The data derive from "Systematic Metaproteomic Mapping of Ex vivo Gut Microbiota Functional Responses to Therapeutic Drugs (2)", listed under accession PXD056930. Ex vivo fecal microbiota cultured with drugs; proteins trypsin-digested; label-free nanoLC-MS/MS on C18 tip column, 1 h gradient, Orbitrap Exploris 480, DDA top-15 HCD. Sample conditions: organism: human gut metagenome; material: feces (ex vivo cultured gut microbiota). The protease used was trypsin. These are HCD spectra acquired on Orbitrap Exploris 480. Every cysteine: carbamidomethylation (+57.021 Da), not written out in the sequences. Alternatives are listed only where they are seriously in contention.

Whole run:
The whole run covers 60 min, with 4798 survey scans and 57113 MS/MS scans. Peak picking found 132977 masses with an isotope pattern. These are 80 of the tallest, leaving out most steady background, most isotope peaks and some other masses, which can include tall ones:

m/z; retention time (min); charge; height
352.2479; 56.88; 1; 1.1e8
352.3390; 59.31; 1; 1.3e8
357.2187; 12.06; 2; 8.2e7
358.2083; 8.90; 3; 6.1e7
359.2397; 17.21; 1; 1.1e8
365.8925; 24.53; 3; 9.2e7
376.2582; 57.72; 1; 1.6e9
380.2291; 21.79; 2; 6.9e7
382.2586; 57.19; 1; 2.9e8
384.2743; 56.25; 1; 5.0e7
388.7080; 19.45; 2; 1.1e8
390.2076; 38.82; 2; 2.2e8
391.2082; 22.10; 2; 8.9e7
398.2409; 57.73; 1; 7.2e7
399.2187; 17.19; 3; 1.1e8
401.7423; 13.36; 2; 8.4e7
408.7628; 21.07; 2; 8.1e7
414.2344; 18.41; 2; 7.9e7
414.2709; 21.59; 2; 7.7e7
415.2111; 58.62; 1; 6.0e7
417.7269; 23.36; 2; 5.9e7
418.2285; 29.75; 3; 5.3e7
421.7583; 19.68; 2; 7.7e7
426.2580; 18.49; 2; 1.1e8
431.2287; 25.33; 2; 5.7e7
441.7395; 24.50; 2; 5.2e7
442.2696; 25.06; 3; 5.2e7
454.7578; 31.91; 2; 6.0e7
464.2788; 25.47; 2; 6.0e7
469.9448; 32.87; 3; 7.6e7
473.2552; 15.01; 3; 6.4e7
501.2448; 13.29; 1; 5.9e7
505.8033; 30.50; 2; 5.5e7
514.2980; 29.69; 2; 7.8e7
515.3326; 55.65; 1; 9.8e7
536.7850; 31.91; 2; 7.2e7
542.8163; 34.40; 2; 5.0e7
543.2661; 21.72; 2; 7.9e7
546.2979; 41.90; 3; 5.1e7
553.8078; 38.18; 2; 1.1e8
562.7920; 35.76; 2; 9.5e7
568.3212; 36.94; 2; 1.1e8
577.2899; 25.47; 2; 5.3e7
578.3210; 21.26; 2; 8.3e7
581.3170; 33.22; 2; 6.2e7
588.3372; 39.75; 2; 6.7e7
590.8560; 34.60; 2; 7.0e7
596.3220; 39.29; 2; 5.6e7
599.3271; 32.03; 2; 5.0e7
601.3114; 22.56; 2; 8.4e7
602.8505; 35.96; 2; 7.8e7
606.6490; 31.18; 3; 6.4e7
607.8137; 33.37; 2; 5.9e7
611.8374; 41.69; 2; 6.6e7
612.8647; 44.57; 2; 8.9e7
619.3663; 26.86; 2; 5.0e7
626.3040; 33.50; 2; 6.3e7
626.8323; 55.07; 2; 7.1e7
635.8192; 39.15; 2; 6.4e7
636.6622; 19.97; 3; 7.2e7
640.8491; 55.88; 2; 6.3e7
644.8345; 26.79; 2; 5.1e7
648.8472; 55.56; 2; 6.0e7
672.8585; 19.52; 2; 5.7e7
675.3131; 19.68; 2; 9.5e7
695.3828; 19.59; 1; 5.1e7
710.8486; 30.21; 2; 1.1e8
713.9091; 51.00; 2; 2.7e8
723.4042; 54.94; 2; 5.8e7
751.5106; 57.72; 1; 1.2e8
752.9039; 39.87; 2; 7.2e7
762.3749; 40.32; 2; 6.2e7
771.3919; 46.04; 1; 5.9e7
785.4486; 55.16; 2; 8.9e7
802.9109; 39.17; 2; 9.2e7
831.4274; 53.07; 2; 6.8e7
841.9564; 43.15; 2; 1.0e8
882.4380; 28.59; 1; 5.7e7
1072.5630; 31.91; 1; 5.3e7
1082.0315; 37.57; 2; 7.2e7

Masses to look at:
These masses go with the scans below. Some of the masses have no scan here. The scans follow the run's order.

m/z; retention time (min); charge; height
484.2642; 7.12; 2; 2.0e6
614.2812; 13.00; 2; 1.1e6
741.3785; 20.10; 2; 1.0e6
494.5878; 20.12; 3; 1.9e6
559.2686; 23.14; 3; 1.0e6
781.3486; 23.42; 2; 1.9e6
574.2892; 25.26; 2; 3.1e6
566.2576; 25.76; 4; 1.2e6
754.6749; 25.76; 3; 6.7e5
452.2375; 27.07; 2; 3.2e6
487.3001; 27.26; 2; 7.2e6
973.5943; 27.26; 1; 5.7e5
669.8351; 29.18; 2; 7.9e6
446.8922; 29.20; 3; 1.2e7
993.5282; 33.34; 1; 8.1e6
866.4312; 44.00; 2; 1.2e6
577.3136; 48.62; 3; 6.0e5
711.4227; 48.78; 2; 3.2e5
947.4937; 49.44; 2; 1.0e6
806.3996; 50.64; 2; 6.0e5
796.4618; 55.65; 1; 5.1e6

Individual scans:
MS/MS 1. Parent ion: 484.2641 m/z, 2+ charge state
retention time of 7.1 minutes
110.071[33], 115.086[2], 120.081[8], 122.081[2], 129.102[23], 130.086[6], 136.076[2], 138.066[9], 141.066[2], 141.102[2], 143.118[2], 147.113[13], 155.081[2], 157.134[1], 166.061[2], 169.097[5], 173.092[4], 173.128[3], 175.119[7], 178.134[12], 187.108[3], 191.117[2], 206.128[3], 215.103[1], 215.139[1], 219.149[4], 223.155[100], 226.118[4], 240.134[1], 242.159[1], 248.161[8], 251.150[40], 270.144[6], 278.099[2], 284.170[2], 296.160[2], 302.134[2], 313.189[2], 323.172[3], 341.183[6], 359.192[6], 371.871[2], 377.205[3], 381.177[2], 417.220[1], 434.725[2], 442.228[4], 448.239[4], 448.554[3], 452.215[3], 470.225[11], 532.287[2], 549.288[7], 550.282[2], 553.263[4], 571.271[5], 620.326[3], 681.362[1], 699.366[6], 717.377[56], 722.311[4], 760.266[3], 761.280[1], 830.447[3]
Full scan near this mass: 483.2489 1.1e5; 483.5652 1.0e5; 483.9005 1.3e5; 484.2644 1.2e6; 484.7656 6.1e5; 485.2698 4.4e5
ID: HIPATAETK [99%]
Labelled peaks: 110.071 H immonium; 129.102 y_1-H2O; 130.086 y_1-NH3; 141.102 internal PA-CO; 147.113 y_1; 155.081 internal AT-H2O; 169.097 internal PA; 173.092 internal AT; 223.155 a_2; 248.161 y_2; 251.150 b_2; 270.144 internal PAT; 302.134 internal TAE; 341.183 internal PATA; 359.192 y_7^2; 377.205 y_3; 448.239 y_4; 470.225 internal PATAE; 549.288 y_5; 571.271 internal PATAET; 620.326 y_6; 699.366 y_7-H2O; 717.377 y_7

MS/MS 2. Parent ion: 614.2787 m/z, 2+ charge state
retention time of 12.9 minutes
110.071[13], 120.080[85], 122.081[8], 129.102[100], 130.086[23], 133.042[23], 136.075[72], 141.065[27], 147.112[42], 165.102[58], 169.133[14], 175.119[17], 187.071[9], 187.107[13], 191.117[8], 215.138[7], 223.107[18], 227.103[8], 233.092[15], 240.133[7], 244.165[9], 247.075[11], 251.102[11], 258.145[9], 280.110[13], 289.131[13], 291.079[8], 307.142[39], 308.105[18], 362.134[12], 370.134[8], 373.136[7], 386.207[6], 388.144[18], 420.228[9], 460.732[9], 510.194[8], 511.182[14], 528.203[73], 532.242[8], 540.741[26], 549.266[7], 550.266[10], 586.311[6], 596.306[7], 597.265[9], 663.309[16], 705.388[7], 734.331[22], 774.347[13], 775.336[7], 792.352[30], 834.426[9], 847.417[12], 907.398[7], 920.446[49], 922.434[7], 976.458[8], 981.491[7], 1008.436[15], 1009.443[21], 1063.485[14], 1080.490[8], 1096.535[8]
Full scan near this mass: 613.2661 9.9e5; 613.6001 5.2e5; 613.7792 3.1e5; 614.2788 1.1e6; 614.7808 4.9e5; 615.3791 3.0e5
ID: FCKENELCK [99%]
Labelled peaks: 120.080 F immonium; 129.102 y_1-H2O; 130.086 y_1-NH3; 133.042 C(cam) immonium; 147.112 y_1; 280.110 a_2; 289.131 y_2-H2O; 307.142 y_2; 308.105 b_2; 373.136 internal ENE; 420.228 y_3; 460.732 y_7^2; 532.242 y_4-NH3; 540.741 y_8^2; 549.266 y_4; 663.309 y_5; 774.347 y_6-H2O; 792.352 y_6; 920.446 y_7

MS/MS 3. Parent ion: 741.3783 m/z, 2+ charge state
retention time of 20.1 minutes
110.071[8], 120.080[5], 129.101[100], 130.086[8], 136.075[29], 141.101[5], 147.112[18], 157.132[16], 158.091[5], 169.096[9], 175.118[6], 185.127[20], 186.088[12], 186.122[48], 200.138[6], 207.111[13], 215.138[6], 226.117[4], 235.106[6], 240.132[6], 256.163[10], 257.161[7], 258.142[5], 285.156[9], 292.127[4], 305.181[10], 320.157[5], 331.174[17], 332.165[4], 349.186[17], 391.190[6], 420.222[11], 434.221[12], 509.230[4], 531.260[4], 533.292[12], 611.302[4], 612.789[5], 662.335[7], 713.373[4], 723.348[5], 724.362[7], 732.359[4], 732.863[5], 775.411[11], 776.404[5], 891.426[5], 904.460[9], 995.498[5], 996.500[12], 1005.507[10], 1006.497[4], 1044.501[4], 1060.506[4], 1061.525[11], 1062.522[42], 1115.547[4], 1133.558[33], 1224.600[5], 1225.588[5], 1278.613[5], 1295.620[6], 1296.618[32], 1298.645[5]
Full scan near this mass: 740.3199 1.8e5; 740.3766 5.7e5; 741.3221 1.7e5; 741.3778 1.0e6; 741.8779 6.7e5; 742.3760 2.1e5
ID: GKYAGTELEVEGTK [99%]
Labelled peaks: 129.101 y_1-H2O; 130.086 y_1-NH3; 136.075 Y immonium; 147.112 y_1; 169.096 b_2-NH3; 186.122 b_2; 207.111 internal YA-CO; 235.106 internal YA; 292.127 internal YAG; 305.181 y_3; 331.174 b_3-H2O; 332.165 b_3-NH3; 349.186 b_3; 420.222 b_4; 434.221 y_4; 533.292 y_5; 662.335 y_6; 732.359 p-H2O^2; 732.863 p-NH3^2; 775.411 y_7; 904.460 y_8; 1005.507 y_9; 1044.501 y_10-H2O; 1062.522 y_10; 1115.547 y_11-H2O; 1133.558 y_11; 1278.613 y_12-H2O; 1296.618 y_12

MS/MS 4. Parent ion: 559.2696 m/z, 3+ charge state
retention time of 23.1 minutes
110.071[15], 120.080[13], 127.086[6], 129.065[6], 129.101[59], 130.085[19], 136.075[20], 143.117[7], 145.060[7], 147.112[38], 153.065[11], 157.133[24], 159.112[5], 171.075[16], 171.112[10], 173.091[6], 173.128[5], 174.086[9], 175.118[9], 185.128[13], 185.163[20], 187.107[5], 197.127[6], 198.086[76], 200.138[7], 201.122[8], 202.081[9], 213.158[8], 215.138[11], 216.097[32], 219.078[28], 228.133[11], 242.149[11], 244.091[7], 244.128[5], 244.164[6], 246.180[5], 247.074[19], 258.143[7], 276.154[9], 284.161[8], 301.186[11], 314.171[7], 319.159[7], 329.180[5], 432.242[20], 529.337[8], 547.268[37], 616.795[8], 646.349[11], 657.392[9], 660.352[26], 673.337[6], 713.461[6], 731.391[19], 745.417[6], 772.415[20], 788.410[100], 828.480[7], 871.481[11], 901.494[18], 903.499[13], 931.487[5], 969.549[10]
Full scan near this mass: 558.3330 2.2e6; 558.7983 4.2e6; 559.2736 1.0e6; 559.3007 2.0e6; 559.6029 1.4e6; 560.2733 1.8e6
ID: NSELNSDDIKEFHK [90%]
Labelled peaks: 110.071 H immonium; 120.080 F immonium; 129.101 y_1-H2O; 130.085 y_1-NH3; 147.112 y_1; 174.086 a_2; 202.081 b_2; 616.795 y_10^2; 673.337 y_11^2

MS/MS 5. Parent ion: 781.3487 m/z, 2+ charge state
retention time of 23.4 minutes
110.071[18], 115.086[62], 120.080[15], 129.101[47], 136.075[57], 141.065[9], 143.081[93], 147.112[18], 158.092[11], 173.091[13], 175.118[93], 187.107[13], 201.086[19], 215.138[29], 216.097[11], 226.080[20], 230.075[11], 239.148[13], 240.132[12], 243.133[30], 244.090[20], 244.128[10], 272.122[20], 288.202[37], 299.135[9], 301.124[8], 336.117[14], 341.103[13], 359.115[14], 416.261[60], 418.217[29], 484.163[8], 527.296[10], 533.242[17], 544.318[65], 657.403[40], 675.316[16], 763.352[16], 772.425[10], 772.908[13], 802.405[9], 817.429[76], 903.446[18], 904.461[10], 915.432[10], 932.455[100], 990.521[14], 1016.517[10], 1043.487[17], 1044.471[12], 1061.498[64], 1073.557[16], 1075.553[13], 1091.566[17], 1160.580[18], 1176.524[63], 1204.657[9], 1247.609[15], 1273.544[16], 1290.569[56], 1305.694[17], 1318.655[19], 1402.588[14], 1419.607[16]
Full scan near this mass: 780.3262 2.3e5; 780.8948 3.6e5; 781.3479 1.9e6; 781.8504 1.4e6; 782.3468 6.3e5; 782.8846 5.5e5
ID: AAENDEDCLQQIR [99%]
Labelled peaks: 115.086 a_2; 143.081 b_2; 158.092 y_1-NH3; 173.091 internal AE-CO; 175.118 y_1; 201.086 internal AE; 216.097 internal EN-CO; 226.080 internal EN-H2O; 230.075 internal ND; 244.090 internal EN; 244.128 a_3; 272.122 b_3; 288.202 y_2; 359.115 internal END; 416.261 y_3; 484.163 b_5-NH3; 527.296 y_4-NH3; 544.318 y_4; 657.403 y_5; 817.429 y_6; 915.432 y_7-NH3; 932.455 y_7; 1043.487 y_8-H2O; 1044.471 y_8-NH3; 1061.498 y_8; 1176.524 y_9; 1273.544 y_10-NH3; 1290.569 y_10; 1402.588 y_11-NH3; 1419.607 y_11

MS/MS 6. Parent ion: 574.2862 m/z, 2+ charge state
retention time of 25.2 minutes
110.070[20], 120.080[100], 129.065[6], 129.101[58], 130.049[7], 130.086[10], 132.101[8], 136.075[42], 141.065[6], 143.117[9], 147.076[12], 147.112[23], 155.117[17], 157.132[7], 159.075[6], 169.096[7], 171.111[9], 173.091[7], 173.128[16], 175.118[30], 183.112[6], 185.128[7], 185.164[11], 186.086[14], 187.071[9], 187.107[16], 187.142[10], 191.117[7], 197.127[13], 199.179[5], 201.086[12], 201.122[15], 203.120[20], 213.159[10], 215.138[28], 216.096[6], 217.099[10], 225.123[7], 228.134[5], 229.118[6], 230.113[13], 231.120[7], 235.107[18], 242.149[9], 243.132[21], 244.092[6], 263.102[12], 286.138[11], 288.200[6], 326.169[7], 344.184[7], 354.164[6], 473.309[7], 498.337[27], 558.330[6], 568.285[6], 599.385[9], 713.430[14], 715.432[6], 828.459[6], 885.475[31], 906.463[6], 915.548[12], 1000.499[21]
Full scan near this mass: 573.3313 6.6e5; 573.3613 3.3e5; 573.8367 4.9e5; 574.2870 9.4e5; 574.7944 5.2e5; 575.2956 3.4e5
ID: FDGDNTPIIR [90%]
Labelled peaks: 120.080 F immonium; 175.118 y_1; 235.107 a_2; 263.102 b_2; 288.200 y_2; 498.337 y_4; 599.385 y_5; 713.430 y_6; 828.459 y_7; 885.475 y_8; 1000.499 y_9

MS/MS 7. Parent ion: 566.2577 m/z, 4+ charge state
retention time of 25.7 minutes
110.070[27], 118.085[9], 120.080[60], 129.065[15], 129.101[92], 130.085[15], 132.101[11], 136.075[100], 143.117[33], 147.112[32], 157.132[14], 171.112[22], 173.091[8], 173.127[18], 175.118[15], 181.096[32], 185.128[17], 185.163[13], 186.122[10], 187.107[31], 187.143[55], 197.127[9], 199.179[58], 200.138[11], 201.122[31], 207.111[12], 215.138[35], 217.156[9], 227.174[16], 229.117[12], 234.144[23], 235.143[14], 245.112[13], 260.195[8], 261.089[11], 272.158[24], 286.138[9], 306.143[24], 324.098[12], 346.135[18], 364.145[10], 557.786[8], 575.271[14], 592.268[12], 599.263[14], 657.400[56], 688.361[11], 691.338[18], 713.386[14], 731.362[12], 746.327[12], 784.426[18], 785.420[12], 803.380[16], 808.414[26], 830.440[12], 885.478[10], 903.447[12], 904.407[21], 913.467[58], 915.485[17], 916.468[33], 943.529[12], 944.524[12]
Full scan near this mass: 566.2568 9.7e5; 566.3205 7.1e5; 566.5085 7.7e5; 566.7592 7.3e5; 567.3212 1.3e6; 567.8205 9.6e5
ID: IIGDNTDKHCQAYFSYDSK [90%]
Labelled peaks: 110.070 H immonium; 120.080 F immonium; 129.101 y_1-H2O; 130.085 y_1-NH3; 136.075 Y immonium; 147.112 y_1; 199.179 a_2; 227.174 b_2; 234.144 y_2; 286.138 internal IGD; 599.263 y_5; 746.327 y_6

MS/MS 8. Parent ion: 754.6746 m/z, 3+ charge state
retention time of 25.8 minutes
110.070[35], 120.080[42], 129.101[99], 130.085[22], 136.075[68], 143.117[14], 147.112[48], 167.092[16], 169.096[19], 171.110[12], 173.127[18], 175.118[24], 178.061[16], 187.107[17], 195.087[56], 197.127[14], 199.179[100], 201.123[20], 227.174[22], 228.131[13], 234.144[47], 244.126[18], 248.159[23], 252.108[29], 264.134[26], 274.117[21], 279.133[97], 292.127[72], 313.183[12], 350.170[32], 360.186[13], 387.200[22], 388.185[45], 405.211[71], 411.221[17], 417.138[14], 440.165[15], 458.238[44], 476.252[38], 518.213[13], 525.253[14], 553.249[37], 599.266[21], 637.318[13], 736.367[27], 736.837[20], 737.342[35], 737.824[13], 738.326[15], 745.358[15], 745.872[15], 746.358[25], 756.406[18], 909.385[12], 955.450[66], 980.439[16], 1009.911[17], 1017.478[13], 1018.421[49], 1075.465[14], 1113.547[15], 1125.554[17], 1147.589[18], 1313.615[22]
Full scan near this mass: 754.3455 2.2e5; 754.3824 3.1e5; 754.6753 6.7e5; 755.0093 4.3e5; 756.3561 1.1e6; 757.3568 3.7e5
The same neutral mass as scan 7, in a different charge state and at about the same time. Recurring here: that scan's b_2, y_1, y_2 and y_5.
ID: IIGDNTDKHCQAYFSYDSK [90%]
Labelled peaks: 110.070 H immonium; 120.080 F immonium; 129.101 y_1-H2O; 130.085 y_1-NH3; 136.075 Y immonium; 147.112 y_1; 199.179 a_2; 227.174 b_2; 234.144 y_2; 599.266 y_5; 909.385 y_7; 980.439 y_8; 1009.911 y_17-NH3^2; 1018.421 y_17^2

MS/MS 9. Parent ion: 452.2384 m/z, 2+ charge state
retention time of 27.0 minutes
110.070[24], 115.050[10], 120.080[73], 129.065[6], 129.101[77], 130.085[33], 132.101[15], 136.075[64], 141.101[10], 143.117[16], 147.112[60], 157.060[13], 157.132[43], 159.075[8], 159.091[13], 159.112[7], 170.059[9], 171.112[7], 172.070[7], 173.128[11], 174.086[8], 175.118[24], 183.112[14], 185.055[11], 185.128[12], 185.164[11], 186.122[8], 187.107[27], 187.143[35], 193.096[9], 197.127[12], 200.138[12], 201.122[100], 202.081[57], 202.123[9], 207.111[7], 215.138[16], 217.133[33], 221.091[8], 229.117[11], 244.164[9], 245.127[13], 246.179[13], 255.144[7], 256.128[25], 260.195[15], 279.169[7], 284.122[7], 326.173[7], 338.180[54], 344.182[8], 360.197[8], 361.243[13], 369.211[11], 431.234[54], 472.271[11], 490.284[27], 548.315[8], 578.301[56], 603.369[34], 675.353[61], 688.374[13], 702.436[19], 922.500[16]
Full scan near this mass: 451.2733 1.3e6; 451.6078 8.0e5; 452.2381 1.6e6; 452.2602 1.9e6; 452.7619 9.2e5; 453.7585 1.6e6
ID: DLPFAQGR [95%]
Labelled peaks: 120.080 F immonium; 175.118 y_1; 201.122 a_2; 202.123 a_2 isotope; 229.117 b_2; 326.173 b_3; 338.180 y_6^2; 360.197 y_3; 431.234 y_4; 578.301 y_5; 675.353 y_6

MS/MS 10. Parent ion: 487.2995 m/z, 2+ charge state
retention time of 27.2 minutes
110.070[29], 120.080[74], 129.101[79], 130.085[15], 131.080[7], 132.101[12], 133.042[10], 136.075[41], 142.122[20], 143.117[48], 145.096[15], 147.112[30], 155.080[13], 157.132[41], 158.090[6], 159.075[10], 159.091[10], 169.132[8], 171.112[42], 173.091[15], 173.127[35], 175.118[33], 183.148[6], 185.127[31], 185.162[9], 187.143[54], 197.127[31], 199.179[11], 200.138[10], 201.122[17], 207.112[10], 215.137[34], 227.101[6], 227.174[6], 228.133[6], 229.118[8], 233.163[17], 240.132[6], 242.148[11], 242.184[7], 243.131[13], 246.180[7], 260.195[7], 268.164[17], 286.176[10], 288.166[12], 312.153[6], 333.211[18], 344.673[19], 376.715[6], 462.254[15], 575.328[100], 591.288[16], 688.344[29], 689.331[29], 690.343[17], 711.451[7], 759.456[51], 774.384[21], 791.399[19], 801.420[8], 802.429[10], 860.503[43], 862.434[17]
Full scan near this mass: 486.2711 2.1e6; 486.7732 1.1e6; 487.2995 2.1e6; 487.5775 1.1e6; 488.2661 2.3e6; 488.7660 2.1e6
ID: ITAIIESVK [99%]
Labelled peaks: 129.101 y_1-H2O; 130.085 y_1-NH3; 147.112 y_1; 187.143 a_2; 197.127 b_2-H2O; 215.137 b_2; 246.180 y_2; 268.164 b_3-H2O; 286.176 b_3; 333.211 y_3; 462.254 y_4; 759.456 y_7; 860.503 y_8

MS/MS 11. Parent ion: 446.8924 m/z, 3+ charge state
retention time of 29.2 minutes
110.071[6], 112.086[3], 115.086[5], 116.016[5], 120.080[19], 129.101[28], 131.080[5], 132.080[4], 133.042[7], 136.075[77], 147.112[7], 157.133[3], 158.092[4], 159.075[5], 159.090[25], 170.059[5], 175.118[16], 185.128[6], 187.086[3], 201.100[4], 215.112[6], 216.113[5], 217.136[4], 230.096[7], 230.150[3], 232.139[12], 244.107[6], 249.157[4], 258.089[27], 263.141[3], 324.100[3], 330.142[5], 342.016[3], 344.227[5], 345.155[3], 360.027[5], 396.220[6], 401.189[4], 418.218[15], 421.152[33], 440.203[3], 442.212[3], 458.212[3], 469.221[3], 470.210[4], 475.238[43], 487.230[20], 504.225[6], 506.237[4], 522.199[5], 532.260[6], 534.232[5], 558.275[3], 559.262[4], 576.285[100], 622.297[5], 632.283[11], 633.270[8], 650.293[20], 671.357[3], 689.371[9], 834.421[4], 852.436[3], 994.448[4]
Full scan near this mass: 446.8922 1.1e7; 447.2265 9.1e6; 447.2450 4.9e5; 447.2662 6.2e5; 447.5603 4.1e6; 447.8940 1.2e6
ID: KTPCYITGWGR [99%]
Labelled peaks: 112.086 R-NH3 immonium; 131.080 internal TG-CO; 133.042 C(cam) immonium; 136.075 Y immonium; 158.092 y_1-NH3; 159.075 internal TG; 159.090 W immonium; 175.118 y_1; 201.100 y_3-NH3^2; 215.112 y_2-NH3; 216.113 internal GW-CO; 230.096 internal PC-CO; 230.150 b_2; 232.139 y_2; 244.107 internal GW; 258.089 internal PC; 324.100 internal CY; 345.155 internal TGW; 401.189 y_3-NH3; 418.218 y_3; 421.152 internal PCY; 458.212 y_4-NH3; 469.221 b_4-H2O; 475.238 y_4; 487.230 b_4; 522.199 internal TPCY; 534.232 internal PCYI; 558.275 y_5-H2O; 559.262 y_5-NH3; 576.285 y_5; 622.297 a_5; 632.283 b_5-H2O; 633.270 b_5-NH3; 650.293 b_5; 671.357 y_6-H2O; 689.371 y_6; 834.421 y_7-H2O; 852.436 y_7; 994.448 y_8-H2O

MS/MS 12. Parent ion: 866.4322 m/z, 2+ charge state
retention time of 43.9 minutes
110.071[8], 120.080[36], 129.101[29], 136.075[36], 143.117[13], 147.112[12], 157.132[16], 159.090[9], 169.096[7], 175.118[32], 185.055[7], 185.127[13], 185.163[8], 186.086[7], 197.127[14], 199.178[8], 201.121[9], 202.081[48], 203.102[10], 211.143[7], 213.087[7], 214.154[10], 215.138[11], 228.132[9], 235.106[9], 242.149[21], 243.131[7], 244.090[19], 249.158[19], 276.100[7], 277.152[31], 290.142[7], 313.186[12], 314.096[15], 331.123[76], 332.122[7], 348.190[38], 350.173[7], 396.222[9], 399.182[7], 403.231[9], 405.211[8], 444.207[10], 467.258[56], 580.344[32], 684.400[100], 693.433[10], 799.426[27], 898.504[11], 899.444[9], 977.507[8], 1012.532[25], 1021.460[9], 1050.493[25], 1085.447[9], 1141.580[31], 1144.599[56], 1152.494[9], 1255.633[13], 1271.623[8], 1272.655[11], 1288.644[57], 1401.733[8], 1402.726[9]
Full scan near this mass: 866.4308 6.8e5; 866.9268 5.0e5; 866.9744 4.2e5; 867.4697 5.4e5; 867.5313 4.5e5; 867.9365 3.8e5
ID: SNEIFENVDPALIDR [99%]
Labelled peaks: 120.080 F immonium; 157.132 internal AL-CO; 169.096 internal PA; 175.118 y_1; 185.055 b_2-NH3; 185.127 internal AL; 202.081 b_2; 213.087 internal DP; 215.138 internal EI-CO; 243.131 internal EI; 244.090 internal NE; 290.142 y_2; 314.096 b_3-NH3; 331.123 b_3; 403.231 y_3; 444.207 b_4; 684.400 y_6; 799.426 y_7; 1012.532 y_9; 1141.580 y_10; 1271.623 y_11-NH3; 1288.644 y_11; 1401.733 y_12; 1402.726 y_12 isotope

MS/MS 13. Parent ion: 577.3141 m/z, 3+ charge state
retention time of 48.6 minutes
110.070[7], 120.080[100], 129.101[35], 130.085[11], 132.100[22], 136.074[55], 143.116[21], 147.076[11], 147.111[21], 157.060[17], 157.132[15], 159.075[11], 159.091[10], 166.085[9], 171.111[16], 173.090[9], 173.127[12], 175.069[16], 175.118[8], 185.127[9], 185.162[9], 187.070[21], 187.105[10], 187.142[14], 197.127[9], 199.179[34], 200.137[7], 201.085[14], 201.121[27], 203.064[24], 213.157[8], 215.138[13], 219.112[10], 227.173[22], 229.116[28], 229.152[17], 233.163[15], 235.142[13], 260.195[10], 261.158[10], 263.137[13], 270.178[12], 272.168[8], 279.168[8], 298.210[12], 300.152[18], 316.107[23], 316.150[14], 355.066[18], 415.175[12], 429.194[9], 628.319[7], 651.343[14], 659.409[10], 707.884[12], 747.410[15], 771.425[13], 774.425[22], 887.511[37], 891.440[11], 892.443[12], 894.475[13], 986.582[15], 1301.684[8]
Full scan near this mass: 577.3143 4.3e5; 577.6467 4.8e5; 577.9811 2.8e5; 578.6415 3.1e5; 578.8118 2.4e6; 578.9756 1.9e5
ID: SDIIDAEVLDAAKELK [99%]
Labelled peaks: 129.101 y_1-H2O; 130.085 y_1-NH3; 147.111 y_1; 175.069 a_2; 203.064 b_2; 260.195 y_2; 316.150 b_3; 651.343 y_12^2; 659.409 y_6; 707.884 y_13^2; 774.425 y_7; 887.511 y_8; 986.582 y_9; 1301.684 y_12

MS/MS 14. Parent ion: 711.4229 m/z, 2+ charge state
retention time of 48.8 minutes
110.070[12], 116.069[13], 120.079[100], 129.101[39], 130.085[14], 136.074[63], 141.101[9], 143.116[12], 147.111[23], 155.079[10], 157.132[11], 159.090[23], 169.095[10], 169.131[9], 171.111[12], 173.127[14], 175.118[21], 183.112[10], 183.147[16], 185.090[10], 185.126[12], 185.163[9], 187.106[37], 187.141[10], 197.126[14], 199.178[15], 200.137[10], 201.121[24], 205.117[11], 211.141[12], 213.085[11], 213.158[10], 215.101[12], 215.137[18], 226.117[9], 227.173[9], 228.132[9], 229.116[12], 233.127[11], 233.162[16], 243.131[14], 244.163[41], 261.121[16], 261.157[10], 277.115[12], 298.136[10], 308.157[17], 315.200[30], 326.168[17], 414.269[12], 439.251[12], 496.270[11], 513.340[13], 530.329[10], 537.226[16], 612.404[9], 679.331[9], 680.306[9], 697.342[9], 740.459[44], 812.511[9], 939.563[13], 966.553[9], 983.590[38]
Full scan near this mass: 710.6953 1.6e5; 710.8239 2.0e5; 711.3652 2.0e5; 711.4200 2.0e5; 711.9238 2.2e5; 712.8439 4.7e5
ID: (pyro)-QTLLGNSLVVVAPK [99%]
Labelled peaks: 129.101 y_1-H2O; 130.085 y_1-NH3; 147.111 y_1; 185.090 a_2; 213.085 b_2; 244.163 y_2; 308.157 b_3-H2O; 315.200 y_3; 326.168 b_3; 414.269 y_4; 439.251 b_4; 496.270 b_5; 513.340 y_5; 612.404 y_6; 679.331 b_7-H2O; 697.342 b_7; 812.511 y_8; 966.553 y_10-NH3; 983.590 y_10

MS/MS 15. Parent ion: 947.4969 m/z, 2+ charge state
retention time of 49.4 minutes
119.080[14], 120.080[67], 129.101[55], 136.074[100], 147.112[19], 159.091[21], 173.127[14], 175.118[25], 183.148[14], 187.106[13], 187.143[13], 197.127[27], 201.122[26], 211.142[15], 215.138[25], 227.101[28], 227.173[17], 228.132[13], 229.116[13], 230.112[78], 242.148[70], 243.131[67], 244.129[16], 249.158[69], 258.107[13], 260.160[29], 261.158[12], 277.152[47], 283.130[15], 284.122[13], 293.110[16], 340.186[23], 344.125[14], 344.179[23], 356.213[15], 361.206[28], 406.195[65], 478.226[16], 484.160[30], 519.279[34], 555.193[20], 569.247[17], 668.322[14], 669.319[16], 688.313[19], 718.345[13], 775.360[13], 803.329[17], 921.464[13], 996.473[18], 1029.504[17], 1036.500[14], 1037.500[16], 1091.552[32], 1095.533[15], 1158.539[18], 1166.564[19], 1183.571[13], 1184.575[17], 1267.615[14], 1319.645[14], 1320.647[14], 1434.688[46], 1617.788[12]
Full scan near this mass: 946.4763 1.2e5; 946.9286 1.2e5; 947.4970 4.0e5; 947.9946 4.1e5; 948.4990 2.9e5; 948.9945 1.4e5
ID: IYELLDKTDIDDVTQL [90%]
Labelled peaks: 136.074 Y immonium; 242.148 y_2-H2O; 243.131 y_2-NH3; 249.158 a_2; 260.160 y_2; 277.152 b_2; 344.179 y_3-NH3; 356.213 internal ELL; 361.206 y_3; 406.195 b_3; 519.279 b_4; 1091.552 b_9; 1434.688 b_12; 1617.788 b_14-NH3

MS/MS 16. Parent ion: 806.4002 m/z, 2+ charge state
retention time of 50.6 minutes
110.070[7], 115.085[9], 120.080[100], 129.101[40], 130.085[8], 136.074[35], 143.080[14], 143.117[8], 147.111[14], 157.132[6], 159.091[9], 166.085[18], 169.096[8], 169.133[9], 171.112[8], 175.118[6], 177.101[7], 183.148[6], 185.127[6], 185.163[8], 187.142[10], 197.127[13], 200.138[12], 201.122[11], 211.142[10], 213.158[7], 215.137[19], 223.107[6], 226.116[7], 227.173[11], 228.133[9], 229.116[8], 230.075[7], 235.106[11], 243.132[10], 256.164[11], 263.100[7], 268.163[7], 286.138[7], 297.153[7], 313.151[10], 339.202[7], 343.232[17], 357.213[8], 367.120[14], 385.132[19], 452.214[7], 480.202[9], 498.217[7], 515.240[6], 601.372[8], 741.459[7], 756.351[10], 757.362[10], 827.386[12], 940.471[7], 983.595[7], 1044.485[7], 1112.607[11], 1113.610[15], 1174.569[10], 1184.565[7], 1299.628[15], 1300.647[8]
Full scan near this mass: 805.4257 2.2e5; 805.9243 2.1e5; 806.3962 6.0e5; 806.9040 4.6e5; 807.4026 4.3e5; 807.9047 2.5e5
ID: AALTADEIAKEADFF [99%]
Labelled peaks: 115.085 a_2; 120.080 F immonium; 143.080 b_2; 166.085 y_1; 256.164 b_3; 313.151 y_2; 339.202 b_4-H2O; 357.213 b_4; 756.351 y_6; 827.386 y_7; 940.471 y_8; 1299.628 b_13

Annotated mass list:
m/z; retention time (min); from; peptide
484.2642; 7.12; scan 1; HIPATAETK
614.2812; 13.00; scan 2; FCKENELCK
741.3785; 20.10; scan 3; GKYAGTELEVEGTK
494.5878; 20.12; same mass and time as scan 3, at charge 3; GKYAGTELEVEGTK
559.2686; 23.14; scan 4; NSELNSDDIKEFHK
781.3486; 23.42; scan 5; AAENDEDCLQQIR
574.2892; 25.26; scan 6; FDGDNTPIIR
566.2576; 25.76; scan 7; IIGDNTDKHCQAYFSYDSK
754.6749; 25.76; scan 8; IIGDNTDKHCQAYFSYDSK
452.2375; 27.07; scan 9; DLPFAQGR
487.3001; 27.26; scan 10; ITAIIESVK
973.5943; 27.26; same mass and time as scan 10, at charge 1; ITAIIESVK
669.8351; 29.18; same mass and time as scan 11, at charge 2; KTPCYITGWGR
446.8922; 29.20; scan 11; KTPCYITGWGR
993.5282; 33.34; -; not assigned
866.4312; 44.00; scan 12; SNEIFENVDPALIDR
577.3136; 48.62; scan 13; SDIIDAEVLDAAKELK
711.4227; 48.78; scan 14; (pyro)-QTLLGNSLVVVAPK
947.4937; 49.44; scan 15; IYELLDKTDIDDVTQL
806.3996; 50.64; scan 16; AALTADEIAKEADFF
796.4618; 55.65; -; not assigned